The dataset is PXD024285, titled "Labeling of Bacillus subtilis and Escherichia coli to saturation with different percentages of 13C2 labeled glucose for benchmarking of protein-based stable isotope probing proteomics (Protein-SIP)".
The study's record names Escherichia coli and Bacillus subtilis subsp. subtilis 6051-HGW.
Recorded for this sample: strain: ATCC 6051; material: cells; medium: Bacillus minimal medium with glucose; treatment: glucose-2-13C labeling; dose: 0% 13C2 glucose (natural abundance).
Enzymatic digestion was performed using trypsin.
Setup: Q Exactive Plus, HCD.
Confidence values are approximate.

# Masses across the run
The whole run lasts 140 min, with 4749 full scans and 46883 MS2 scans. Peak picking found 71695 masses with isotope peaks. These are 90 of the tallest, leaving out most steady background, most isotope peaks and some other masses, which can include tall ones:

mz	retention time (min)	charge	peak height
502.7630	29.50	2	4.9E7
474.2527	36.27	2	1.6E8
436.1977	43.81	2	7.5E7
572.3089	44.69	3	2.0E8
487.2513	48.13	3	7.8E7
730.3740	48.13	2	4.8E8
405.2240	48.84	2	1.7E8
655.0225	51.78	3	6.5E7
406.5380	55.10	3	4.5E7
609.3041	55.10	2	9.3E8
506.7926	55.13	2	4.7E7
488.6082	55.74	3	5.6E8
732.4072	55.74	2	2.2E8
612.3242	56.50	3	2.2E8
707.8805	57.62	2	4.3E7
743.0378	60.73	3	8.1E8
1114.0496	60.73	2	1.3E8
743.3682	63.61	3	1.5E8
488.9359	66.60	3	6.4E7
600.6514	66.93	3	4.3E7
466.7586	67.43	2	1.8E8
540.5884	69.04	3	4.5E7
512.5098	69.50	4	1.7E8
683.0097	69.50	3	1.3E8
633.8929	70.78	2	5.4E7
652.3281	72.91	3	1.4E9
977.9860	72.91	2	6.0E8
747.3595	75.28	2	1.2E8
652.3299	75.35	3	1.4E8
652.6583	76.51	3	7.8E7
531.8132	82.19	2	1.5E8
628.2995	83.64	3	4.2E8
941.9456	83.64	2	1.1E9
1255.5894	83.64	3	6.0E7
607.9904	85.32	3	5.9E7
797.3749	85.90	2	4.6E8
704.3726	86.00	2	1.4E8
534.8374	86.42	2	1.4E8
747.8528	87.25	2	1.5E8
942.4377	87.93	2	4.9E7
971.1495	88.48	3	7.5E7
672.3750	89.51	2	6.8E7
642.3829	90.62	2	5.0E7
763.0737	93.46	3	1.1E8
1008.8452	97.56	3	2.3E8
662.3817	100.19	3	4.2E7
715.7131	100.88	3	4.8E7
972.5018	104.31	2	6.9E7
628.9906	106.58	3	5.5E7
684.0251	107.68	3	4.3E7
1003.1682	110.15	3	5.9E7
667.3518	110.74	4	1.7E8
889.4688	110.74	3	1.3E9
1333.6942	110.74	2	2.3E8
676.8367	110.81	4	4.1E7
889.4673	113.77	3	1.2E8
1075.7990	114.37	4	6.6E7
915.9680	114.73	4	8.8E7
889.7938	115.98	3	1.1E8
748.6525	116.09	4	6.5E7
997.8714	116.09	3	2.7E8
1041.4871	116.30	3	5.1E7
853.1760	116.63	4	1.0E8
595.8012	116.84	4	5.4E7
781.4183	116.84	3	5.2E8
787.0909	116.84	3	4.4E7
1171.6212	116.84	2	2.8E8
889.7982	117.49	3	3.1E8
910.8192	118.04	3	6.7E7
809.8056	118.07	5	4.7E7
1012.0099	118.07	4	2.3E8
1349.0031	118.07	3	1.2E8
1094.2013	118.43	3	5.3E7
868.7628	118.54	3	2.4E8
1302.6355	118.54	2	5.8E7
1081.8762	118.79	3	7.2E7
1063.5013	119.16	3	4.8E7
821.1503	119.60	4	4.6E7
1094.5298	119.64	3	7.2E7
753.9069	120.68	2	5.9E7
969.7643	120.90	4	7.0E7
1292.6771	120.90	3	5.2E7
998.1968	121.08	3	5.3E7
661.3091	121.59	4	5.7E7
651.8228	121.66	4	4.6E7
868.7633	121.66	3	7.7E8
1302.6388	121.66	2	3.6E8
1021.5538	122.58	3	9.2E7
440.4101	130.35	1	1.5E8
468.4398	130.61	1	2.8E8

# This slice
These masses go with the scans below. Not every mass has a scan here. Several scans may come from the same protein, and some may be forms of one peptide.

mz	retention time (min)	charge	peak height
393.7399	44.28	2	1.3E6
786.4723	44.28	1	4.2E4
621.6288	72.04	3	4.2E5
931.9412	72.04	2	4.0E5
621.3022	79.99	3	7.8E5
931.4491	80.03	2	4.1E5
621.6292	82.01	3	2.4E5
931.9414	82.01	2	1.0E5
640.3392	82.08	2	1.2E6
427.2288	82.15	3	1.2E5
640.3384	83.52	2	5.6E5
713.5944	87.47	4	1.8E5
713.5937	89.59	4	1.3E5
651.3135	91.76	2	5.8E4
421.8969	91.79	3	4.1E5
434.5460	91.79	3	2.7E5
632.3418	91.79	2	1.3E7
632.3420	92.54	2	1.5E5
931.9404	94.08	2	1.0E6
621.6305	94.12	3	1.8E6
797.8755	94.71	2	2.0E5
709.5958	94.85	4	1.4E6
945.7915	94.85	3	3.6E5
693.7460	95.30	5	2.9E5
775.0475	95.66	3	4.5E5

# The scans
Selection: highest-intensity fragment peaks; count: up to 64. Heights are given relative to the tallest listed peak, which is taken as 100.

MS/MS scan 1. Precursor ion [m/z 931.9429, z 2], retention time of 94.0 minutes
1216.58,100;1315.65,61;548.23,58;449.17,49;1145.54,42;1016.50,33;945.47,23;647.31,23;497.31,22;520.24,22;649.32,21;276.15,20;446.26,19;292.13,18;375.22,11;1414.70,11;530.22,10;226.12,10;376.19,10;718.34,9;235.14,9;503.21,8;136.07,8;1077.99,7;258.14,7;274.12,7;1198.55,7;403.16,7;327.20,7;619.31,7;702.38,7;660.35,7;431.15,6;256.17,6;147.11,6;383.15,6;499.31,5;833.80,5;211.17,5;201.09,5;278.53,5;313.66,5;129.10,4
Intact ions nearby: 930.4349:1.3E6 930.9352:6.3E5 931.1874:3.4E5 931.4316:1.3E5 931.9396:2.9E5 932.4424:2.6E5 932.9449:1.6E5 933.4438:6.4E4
Annotated peaks:
ion	m/z
y1 +K	147.11
y2 +E	276.15
y3 +V	375.22
y4 +A	446.26
y7 +GAQ	702.38
y9 +EN	945.47
y10 +A	1016.50
y11 +E	1145.54
y12 +A	1216.58
y13 +V	1315.65
y14 +V	1414.70
b4	449.17
b5 +V	548.23
b6 +V	647.31
b7 +A	718.34
y1-18	129.10
y2-18	258.14
y13-18^2	649.32
b4-18	431.15
b5-18	530.22
a3	292.13
a5	520.24
a6	619.31
int. AE	201.09
int. FEV	376.19
Call: N[Deamidated]GFEVVAEAENGAQAVEK, probable
Source protein: Chemotaxis protein CheY (cheY, P24072)

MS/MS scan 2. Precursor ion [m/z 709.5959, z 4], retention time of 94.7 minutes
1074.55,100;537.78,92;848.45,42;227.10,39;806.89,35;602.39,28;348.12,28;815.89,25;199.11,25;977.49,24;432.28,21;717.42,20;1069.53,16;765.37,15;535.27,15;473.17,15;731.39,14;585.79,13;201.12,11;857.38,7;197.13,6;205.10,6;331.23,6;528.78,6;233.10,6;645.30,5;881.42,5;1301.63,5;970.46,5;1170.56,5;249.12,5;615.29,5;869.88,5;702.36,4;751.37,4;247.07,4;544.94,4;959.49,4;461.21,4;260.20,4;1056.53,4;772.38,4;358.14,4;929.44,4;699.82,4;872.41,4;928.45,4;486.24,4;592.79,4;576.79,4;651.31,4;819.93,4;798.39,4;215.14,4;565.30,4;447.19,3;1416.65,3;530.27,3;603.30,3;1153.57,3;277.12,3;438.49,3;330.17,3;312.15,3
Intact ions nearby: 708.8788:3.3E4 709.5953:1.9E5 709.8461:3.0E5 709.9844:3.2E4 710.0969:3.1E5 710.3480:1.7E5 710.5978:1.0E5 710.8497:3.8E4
Annotated peaks:
ion	m/z
y2 +LK	260.20
y3 +A	331.23
y4 +T	432.28
y6 +GI	602.39
y7 +D	717.42
y8 +M	848.45
y9 +E	977.49
y10 +P	1074.55
y10^2	537.78
y11^2 +M	603.30
b5	645.30
b7 +PD	857.38
b8 +L	970.46
b9 +V	1069.53
b9^2	535.27
b10^2 +T	585.79
b11 +M	1301.63
b11^2	651.31
b12 +D	1416.65
b13^2 +I	765.37
b14^2 +T	815.89
b15^2 +M	881.42
y9-18	959.49
y10-18	1056.53
y10-18^2	528.78
b10-17	1153.57
b10-18^2	576.79
b12-18^2	699.82
b14-18^2	806.89
b15-18^2	872.41
int. IT-18	197.13
int. PE-28	199.11
int. VT	201.12
int. TM-28	205.10
int. IT	215.14
int. PE	227.10
int. TM	233.10
int. MD	247.07
int. DIT-18	312.15
int. DIT	330.17
int. TMD	348.12
int. MPE	358.14
int. VTMD	447.19
int. TMDI	461.21
int. PEMD	473.17
Call: YKEHSPDLVTMDITMPEMDGITALK, confident
Source protein: Chemotaxis protein CheY (cheY, P24072)

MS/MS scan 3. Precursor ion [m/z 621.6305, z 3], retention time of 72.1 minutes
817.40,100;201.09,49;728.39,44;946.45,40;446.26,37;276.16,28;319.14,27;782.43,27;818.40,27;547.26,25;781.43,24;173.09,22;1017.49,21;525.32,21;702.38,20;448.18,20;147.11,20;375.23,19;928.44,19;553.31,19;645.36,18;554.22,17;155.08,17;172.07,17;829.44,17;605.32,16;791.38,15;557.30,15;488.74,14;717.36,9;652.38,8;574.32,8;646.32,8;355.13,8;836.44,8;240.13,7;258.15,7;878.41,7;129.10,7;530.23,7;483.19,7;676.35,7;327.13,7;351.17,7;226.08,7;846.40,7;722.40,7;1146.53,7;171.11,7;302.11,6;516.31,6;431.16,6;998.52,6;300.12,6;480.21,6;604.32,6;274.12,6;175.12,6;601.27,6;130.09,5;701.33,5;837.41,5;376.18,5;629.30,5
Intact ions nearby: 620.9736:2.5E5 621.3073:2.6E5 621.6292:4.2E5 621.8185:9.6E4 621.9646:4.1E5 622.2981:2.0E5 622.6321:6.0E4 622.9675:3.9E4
The same neutral mass as scan 1, at another charge, but 22 min earlier. A modification may sit on another residue here, which would move the fragments between the two sites. Shared peaks include that scan's y1, y2, y3, y4 and y7.
Annotated peaks:
ion	m/z
y1 +K	147.11
y2 +E	276.16
y3 +V	375.23
y4 +A	446.26
y5 +Q	574.32
y6 +A	645.36
y7 +G	702.38
y8 +N[Deamidated]	817.40
y9 +E	946.45
y10 +A	1017.49
y11 +E	1146.53
b2 +NG	172.07
b3 +F	319.14
b4 +E	448.18
b5 +V	547.26
b6 +V	646.32
b7 +A	717.36
b8 +E	846.40
y1-18	129.10
y1-17	130.09
y2-18	258.15
y5-17	557.30
y9-18	928.44
y16-18^2	837.41
b3-17	302.11
b4-17	431.16
b5-17	530.23
b6-17	629.30
int. VA	171.11
int. AE-28	173.09
int. AE	201.09
int. FEV	376.18
Call: NGFEVVAEAEN[Deamidated]GAQAVEK, confident
Source protein: Chemotaxis protein CheY (cheY, P24072)

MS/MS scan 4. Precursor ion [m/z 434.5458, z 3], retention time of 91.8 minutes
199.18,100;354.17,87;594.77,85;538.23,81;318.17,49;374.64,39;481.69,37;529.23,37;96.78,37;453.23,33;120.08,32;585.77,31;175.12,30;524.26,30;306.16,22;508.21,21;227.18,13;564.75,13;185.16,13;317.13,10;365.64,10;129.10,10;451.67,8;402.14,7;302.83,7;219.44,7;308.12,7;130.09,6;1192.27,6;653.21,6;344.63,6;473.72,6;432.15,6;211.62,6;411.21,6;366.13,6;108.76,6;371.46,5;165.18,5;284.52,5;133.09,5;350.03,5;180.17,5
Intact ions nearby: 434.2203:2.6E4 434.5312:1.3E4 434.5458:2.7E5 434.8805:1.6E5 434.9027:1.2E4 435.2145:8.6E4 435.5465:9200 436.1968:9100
Annotated peaks:
ion	m/z
y1 +R	175.12
y2 +M	306.16
y3 +F	453.23
y4 +A	524.26
y6^2 +D[Cation:Ca]A	374.64
y7^2 +D	432.15
y8^2 +V	481.69
y9^2 +I	538.23
y10^2 +L	594.77
b2 +IL	227.18
y6-18^2	365.64
y6-17^2	366.13
y9-18^2	529.23
y10-18^2	585.77
a2	199.18
immonium F	120.08
Call: ILIVDDAAFMR + a calcium ion in place of two protons (+37.947 Da) (site open), probable
Source protein: Chemotaxis protein CheY (cheY, P24072)

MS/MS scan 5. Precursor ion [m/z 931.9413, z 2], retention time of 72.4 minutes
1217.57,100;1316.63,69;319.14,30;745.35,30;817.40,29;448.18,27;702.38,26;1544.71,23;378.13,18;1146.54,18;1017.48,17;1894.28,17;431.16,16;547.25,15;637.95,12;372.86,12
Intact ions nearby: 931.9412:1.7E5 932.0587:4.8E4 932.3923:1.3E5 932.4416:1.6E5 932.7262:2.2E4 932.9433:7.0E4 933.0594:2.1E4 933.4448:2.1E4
Same neutral mass as scan 3, in a different charge state and at about the same time. The peaks in common include that scan's b3, b4, b5, y7, y8, y10 and y11.
Annotated peaks:
ion	m/z
y7	702.38
y8 +N[Deamidated]	817.40
y10 +AE	1017.48
y11 +E	1146.54
y12 +A	1217.57
y13 +V	1316.63
y15 +EV	1544.71
b3 +NGF	319.14
b4 +E	448.18
b5 +V	547.25
b4-17	431.16
Call: NGFEVVAEAEN[Deamidated]GAQAVEK, probable
Source protein: Chemotaxis protein CheY (cheY, P24072)

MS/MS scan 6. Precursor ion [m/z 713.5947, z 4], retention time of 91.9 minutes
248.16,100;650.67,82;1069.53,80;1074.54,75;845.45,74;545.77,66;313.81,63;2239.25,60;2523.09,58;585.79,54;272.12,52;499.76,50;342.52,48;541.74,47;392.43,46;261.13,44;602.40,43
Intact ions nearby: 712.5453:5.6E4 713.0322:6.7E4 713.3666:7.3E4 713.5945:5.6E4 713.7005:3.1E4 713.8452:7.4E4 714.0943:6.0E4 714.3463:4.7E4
Annotated peaks:
ion	m/z
y6	602.40
y10	1074.54
b9	1069.53
b10^2 +T	585.79
Call: YKEHSPDLVTMDITM[Oxidation]PEMDGITALK, unlikely; alternatively YKEHSPDLVTM[Oxidation]DITMPEMDGITALK, unlikely; alternatively YKEHSPDLVTMDITMPEM[Oxidation]DGITALK, unlikely
Localization is not certain.
Source protein: Chemotaxis protein CheY (cheY, P24072), if the peptide is right

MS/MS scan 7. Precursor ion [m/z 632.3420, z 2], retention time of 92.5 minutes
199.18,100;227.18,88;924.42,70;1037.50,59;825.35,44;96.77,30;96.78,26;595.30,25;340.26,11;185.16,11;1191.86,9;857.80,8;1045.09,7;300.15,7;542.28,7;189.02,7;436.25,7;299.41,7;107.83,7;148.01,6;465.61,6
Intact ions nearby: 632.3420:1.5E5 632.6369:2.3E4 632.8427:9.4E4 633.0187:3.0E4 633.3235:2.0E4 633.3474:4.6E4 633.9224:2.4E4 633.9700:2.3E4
Annotated peaks:
ion	m/z
y5	595.30
y7 +DD	825.35
y8 +V	924.42
y9 +I	1037.50
b2 +IL	227.18
b3 +I	340.26
a2	199.18
Call: ILIVDDAAFMR, probable
Source protein: Chemotaxis protein CheY (cheY, P24072)

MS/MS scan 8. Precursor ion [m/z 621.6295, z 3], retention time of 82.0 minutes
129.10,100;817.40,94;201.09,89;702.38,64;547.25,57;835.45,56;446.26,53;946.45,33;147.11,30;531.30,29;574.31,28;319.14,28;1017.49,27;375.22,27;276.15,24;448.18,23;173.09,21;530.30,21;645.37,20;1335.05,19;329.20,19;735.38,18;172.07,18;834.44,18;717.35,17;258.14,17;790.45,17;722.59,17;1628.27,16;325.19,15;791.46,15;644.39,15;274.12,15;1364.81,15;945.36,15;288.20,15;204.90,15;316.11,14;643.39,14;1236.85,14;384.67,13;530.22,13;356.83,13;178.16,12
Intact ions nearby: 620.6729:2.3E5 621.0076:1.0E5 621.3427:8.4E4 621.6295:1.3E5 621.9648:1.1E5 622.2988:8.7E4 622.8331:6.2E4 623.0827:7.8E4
Same neutral mass as scan 5, at another charge, but 10 min later. Shared peaks include scan 5's b3, b4, b5, y7, y8 and y10.
Annotated peaks:
ion	m/z
y1 +K	147.11
y2 +E	276.15
y3 +V	375.22
y4 +A	446.26
y5 +Q	574.31
y6 +A	645.37
y7 +G	702.38
y8 +N[Deamidated]	817.40
y9 +E	946.45
y10 +A	1017.49
b2 +NG	172.07
b3 +F	319.14
b4 +E	448.18
b5 +V	547.25
b7 +VA	717.35
y1-18	129.10
y2-18	258.14
b5-17	530.22
int. AE-28	173.09
int. AE	201.09
int. AEN[Deamidated]	316.11
Call: NGFEVVAEAEN[Deamidated]GAQAVEK, confident
Source protein: Chemotaxis protein CheY (cheY, P24072)

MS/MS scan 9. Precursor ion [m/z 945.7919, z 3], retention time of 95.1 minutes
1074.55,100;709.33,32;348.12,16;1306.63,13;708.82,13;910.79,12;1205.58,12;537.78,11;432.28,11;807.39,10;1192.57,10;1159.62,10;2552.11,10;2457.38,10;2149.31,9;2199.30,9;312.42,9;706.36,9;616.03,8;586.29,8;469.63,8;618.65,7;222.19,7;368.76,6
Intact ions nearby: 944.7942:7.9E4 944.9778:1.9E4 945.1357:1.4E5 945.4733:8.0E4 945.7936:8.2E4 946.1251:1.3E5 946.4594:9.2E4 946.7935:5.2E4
Same neutral mass as scan 2, at another charge and at about the same time. Recurring here: scan 2's y4, y10 and y10^2.
Annotated peaks:
ion	m/z
y4	432.28
y10	1074.55
y10^2	537.78
y11 +M	1205.58
y12 +T	1306.63
b12^2	708.82
Call: YKEHSPDLVTMDITMPEMDGITALK, possible
Source protein: Chemotaxis protein CheY (cheY, P24072), if the peptide is right

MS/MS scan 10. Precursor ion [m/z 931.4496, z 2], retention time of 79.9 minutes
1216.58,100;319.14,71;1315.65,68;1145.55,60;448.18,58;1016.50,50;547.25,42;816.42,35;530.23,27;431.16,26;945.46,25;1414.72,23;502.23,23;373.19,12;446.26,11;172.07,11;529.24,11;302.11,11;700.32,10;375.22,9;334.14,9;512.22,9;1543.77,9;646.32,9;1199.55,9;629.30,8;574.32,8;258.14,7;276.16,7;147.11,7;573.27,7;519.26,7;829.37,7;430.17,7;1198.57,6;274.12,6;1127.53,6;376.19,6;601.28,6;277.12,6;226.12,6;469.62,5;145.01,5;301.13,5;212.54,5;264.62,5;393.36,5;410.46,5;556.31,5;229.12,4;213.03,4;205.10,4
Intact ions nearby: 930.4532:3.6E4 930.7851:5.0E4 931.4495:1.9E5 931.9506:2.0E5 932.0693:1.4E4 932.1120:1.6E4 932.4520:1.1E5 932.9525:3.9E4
Compared with scan 8, the neutral mass is about 0.98 Da lighter. Shared peaks include that scan's b3, b4, b5, y1, y2, y3, y4 and y5. Shifted by that mass: scan 8's y8 to 816.42, y9 to 945.46, y10 to 1016.50.
Annotated peaks:
ion	m/z
y1 +K	147.11
y2 +E	276.16
y3 +V	375.22
y4 +A	446.26
y5 +Q	574.32
y8 +NGA	816.42
y9 +E	945.46
y10 +A	1016.50
y11 +E	1145.55
y11^2	573.27
y12 +A	1216.58
y13 +V	1315.65
y14 +V	1414.72
y15 +E	1543.77
b2 +NG	172.07
b3 +F	319.14
b4 +E	448.18
b5 +V	547.25
b6 +V	646.32
y2-18	258.14
y5-18	556.31
y11-18	1127.53
y12-18	1198.57
b3-18	301.13
b3-17	302.11
b4-18	430.17
b4-17	431.16
b5-18	529.24
b5-17	530.23
b6-17	629.30
b7-17	700.32
b8-17	829.37
b12-18	1199.55
a5	519.26
int. GF	205.10
int. EV	229.12
int. FE	277.12
int. GFE	334.14
int. FEV	376.19
Call: NGFEVVAEAENGAQAVEK, confident
Source protein: Chemotaxis protein CheY (cheY, P24072)

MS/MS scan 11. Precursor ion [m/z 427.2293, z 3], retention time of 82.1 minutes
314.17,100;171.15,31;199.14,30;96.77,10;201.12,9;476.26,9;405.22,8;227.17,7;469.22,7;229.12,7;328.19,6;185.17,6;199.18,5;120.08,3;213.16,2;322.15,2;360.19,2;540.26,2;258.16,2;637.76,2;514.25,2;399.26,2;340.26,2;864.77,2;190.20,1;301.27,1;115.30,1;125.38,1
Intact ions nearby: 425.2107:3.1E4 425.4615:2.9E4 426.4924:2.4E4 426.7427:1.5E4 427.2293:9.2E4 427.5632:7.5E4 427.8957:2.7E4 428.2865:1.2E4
Annotated peaks:
ion	m/z
y2 +M[Oxidation]R	322.15
y3 +F	469.22
y4 +A	540.26
b2 +IL	227.17
b3 +I	340.26
y2-64	258.16
y3-64	405.22
y4-64	476.26
a2	199.18
immonium F	120.08
Call: ILIVDDAAFM[Oxidation]R, probable
Source protein: Chemotaxis protein CheY (cheY, P24072)

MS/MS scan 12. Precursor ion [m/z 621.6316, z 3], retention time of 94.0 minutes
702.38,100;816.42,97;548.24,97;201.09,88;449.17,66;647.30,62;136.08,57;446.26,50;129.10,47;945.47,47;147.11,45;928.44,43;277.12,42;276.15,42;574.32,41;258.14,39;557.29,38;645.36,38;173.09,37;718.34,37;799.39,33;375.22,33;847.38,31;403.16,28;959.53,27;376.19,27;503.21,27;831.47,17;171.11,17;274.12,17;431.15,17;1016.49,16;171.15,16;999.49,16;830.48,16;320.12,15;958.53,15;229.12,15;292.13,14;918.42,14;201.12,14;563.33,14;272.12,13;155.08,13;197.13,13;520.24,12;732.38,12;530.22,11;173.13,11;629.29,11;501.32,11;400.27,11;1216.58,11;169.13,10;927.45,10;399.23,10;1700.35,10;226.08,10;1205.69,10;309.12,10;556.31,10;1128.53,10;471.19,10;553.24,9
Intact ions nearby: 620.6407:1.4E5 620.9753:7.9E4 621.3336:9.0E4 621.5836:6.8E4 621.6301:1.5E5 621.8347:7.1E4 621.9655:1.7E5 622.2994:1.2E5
Same neutral mass as scan 1, at another charge and at about the same time. Shared peaks include scan 1's y1, y2, y3, y4, y7, y9, y10 and y12.
Annotated peaks:
ion	m/z
y1 +K	147.11
y2 +E	276.15
y3 +V	375.22
y4 +A	446.26
y5 +Q	574.32
y6 +A	645.36
y7 +G	702.38
y8 +N	816.42
y9 +E	945.47
y10 +A	1016.49
y12 +AE	1216.58
b3 +N[Deamidated]GF	320.12
b4 +E	449.17
b5 +V	548.24
b6 +V	647.30
b7 +A	718.34
b8 +E	847.38
b9 +A	918.42
y1-18	129.10
y2-18	258.14
y5-18	556.31
y5-17	557.29
y8-17	799.39
y9-18	927.45
y9-17	928.44
y11-17	1128.53
b4-18	431.15
b5-18	530.22
b6-18	629.29
a3	292.13
a5	520.24
int. VA	171.11
int. AE-28	173.09
int. AE	201.09
int. EV-28	201.12
int. EV	229.12
int. AEA	272.12
int. FE	277.12
int. FEV	376.19
Call: N[Deamidated]GFEVVAEAENGAQAVEK, confident
Source protein: Chemotaxis protein CheY (cheY, P24072)

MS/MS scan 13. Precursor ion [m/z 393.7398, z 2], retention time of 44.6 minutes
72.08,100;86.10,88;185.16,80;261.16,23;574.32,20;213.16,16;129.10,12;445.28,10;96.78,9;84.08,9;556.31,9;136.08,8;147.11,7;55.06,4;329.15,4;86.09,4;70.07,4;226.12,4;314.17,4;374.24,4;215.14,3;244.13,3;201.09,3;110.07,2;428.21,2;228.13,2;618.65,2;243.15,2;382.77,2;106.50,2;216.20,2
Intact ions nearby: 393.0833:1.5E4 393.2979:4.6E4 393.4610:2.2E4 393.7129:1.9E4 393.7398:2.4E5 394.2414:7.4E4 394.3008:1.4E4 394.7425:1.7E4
Annotated peaks:
ion	m/z
y1 +K	147.11
y2 +N	261.16
y3 +I	374.24
y4 +A	445.28
y5 +E	574.32
b2 +VL	213.16
y1-18	129.10
y2-18	243.15
y2-17	244.13
y5-18	556.31
a2	185.16
int. EA	201.09
int. IN	228.13
int. LEA	314.17
immonium V	72.08
immonium K-17	84.08
immonium L/I	86.10
Call: VLEAINK, probable
Source protein: Chemotaxis protein CheY (cheY, P24072)

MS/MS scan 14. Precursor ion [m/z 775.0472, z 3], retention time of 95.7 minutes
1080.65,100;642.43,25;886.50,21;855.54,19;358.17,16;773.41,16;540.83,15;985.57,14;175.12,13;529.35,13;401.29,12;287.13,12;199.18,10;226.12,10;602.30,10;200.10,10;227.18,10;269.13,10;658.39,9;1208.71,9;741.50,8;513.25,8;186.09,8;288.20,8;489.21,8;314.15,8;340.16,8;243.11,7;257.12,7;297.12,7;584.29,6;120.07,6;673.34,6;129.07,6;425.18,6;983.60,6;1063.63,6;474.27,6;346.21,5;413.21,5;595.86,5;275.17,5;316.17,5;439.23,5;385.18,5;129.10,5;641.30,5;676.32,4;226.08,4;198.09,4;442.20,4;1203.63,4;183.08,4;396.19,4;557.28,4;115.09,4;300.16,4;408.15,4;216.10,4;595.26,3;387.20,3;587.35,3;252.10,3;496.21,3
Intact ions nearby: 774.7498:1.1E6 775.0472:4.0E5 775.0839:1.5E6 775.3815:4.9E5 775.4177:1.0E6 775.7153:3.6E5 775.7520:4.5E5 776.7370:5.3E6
Annotated peaks:
ion	m/z
y3 +GAK	275.17
y4 +A	346.21
y5 +Q	474.27
y6 +I	587.35
y7 +A	658.39
y8 +D	773.41
y9 +I	886.50
y10 +V	985.57
y12 +SM	1203.63
b2 +II	227.18
b6	676.32
y1-18	129.10
a2	199.18
Call: IIMC[Carbamidomethyl]SAMGQQSMVIDAIQAGAK, confident
Source protein: Chemotaxis protein CheY (cheY, P24072)

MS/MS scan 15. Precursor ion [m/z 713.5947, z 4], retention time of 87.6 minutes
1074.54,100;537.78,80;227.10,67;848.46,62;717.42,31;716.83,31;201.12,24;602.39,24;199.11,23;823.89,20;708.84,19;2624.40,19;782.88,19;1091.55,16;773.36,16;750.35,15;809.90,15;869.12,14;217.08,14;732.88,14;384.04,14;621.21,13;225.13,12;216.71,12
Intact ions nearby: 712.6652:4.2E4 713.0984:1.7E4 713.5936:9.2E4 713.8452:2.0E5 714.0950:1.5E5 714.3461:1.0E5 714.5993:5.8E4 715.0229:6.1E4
Compared with scan 2, the neutral mass is about 16.00 Da heavier. The peaks in common include that scan's y6, y8, y10 and y10^2. Moved by the same mass, divided by the ion's charge: that scan's b13^2 to 773.36, b14^2 to 823.89.
Annotated peaks:
ion	m/z
y6	602.39
y8 +MD	848.46
y10 +PE	1074.54
y10^2	537.78
b12^2	716.83
b13^2 +I	773.36
b14^2 +T	823.89
int. PE-28	199.11
int. VT	201.12
int. PE	227.10
Call: YKEHSPDLVTM[Oxidation]DITMPEMDGITALK, probable
Source protein: Chemotaxis protein CheY (cheY, P24072)

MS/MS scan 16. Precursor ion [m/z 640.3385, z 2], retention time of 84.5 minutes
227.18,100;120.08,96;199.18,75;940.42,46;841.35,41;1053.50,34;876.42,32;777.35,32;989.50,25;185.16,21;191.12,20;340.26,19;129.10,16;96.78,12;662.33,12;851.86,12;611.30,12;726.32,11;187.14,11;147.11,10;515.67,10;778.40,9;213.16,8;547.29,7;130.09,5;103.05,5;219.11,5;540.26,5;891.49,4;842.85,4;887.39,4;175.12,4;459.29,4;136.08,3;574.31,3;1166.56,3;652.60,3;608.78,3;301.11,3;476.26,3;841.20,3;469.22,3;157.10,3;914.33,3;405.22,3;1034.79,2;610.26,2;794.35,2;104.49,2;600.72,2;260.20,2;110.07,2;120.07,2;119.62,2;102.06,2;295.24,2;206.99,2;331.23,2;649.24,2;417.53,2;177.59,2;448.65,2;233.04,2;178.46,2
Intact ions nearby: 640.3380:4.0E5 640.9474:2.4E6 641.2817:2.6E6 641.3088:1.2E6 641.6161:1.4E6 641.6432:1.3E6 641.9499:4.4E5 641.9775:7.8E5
The same neutral mass as scan 11, in a different charge state, but 2 min later. The peaks in common include that scan's b2, b3, y3 and y4.
Annotated peaks:
ion	m/z
y1 +R	175.12
y3 +FM[Oxidation]	469.22
y4 +A	540.26
y5 +A	611.30
y6 +D	726.32
y7 +D	841.35
y8 +V	940.42
y9 +I	1053.50
b2 +IL	227.18
b3 +I	340.26
y3-64	405.22
y4-64	476.26
y6-64	662.33
y7-64	777.35
y8-64	876.42
y9-64	989.50
a2	199.18
int. IV-28	185.16
int. AF-28	191.12
int. IV	213.16
int. AF	219.11
immonium F	120.08
Call: ILIVDDAAFM[Oxidation]R, confident
Source protein: Chemotaxis protein CheY (cheY, P24072)

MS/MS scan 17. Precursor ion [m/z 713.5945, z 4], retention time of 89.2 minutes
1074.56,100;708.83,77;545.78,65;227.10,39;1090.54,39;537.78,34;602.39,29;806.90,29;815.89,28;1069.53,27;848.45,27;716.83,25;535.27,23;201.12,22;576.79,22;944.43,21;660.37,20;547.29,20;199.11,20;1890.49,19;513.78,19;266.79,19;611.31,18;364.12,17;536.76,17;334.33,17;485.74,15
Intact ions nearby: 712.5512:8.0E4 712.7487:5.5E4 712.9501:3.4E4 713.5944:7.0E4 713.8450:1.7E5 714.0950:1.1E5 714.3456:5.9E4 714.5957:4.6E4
The same precursor as scan 15, but 2 min later. A modification may sit on another residue here, which would move the fragments between the two sites. Recurring here: scan 15's y6, y8, y10 and y10^2.
Annotated peaks:
ion	m/z
y6	602.39
y8 +MD	848.45
y10 +PE	1074.56
y10^2	537.78
b8^2	485.74
b9 +V	1069.53
b9^2	535.27
b12^2 +TMD	708.83
b14^2 +IT	815.89
b10-18^2	576.79
b14-18^2	806.90
int. PE-28	199.11
int. VT	201.12
int. PE	227.10
Call: YKEHSPDLVTMDITM[Oxidation]PEMDGITALK, possible; alternatively YKEHSPDLVTMDITMPEM[Oxidation]DGITALK, unlikely
Localization is not certain.
Source protein: Chemotaxis protein CheY (cheY, P24072)

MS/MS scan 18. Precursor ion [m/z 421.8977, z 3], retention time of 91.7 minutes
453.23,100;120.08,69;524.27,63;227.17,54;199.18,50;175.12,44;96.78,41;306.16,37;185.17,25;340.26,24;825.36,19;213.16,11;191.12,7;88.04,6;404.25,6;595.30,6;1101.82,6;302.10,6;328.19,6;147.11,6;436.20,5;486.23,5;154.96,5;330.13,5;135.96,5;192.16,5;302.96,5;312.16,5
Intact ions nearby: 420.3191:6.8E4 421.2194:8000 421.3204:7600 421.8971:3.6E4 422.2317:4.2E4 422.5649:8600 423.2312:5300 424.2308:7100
Same neutral mass as scan 7, at another charge. Recurring here: that scan's b2, b3, y5 and y7.
Annotated peaks:
ion	m/z
y1 +R	175.12
y2 +M	306.16
y3 +F	453.23
y4 +A	524.27
y5 +A	595.30
y7 +DD	825.36
b2 +IL	227.17
b3 +I	340.26
y3-17	436.20
a2	199.18
int. IV-28	185.17
int. IV	213.16
int. DDA	302.10
int. IVD	328.19
int. VDD	330.13
immonium D	88.04
immonium F	120.08
Call: ILIVDDAAFMR, confident
Source protein: Chemotaxis protein CheY (cheY, P24072)

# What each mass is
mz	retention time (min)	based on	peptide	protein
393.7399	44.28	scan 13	VLEAINK	cheY
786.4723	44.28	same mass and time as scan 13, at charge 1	VLEAINK	cheY
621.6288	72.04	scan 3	NGFEVVAEAEN[Deamidated]GAQAVEK	cheY
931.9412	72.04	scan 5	NGFEVVAEAEN[Deamidated]GAQAVEK	cheY
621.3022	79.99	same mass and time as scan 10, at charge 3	NGFEVVAEAENGAQAVEK	cheY
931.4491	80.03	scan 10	NGFEVVAEAENGAQAVEK	cheY
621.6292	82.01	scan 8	NGFEVVAEAEN[Deamidated]GAQAVEK	cheY
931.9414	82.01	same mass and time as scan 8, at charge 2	NGFEVVAEAEN[Deamidated]GAQAVEK	cheY
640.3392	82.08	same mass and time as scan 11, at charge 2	ILIVDDAAFM[Oxidation]R	cheY
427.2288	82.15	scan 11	ILIVDDAAFM[Oxidation]R	cheY
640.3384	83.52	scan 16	ILIVDDAAFM[Oxidation]R	cheY
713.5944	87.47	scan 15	YKEHSPDLVTM[Oxidation]DITMPEMDGITALK	cheY
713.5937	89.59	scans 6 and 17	YKEHSPDLVTMDITM[Oxidation]PEMDGITALK (site uncertain)	cheY
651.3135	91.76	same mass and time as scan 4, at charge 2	ILIVDDAAFMR and a calcium ion in place of two protons (+37.947 Da), position not fixed by the fragments	cheY
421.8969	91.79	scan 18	ILIVDDAAFMR	cheY
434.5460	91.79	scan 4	ILIVDDAAFMR plus a calcium ion in place of two protons (+37.947 Da), site not determined	cheY
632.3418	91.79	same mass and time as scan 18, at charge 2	ILIVDDAAFMR	cheY
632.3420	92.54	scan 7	ILIVDDAAFMR	cheY
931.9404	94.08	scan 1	N[Deamidated]GFEVVAEAENGAQAVEK	cheY
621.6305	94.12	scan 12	N[Deamidated]GFEVVAEAENGAQAVEK	cheY
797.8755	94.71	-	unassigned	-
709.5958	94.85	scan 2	YKEHSPDLVTMDITMPEMDGITALK	cheY
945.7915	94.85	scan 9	YKEHSPDLVTMDITMPEMDGITALK (uncertain)	cheY, if the peptide is right
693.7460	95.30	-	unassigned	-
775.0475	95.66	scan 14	IIMC[Carbamidomethyl]SAMGQQSMVIDAIQAGAK	cheY

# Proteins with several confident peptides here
- Scans 1, 2, 3, 4, 5, 7, 8, 10, 11, 12, 13, 14, 15, 16, 17 and 18: 5 peptides of Chemotaxis protein CheY (cheY, P24072). These scans cover residues 5-15, 25-67, 78-99 and 111-117 of its 120 residues. Scans 6 and 9 may belong here too.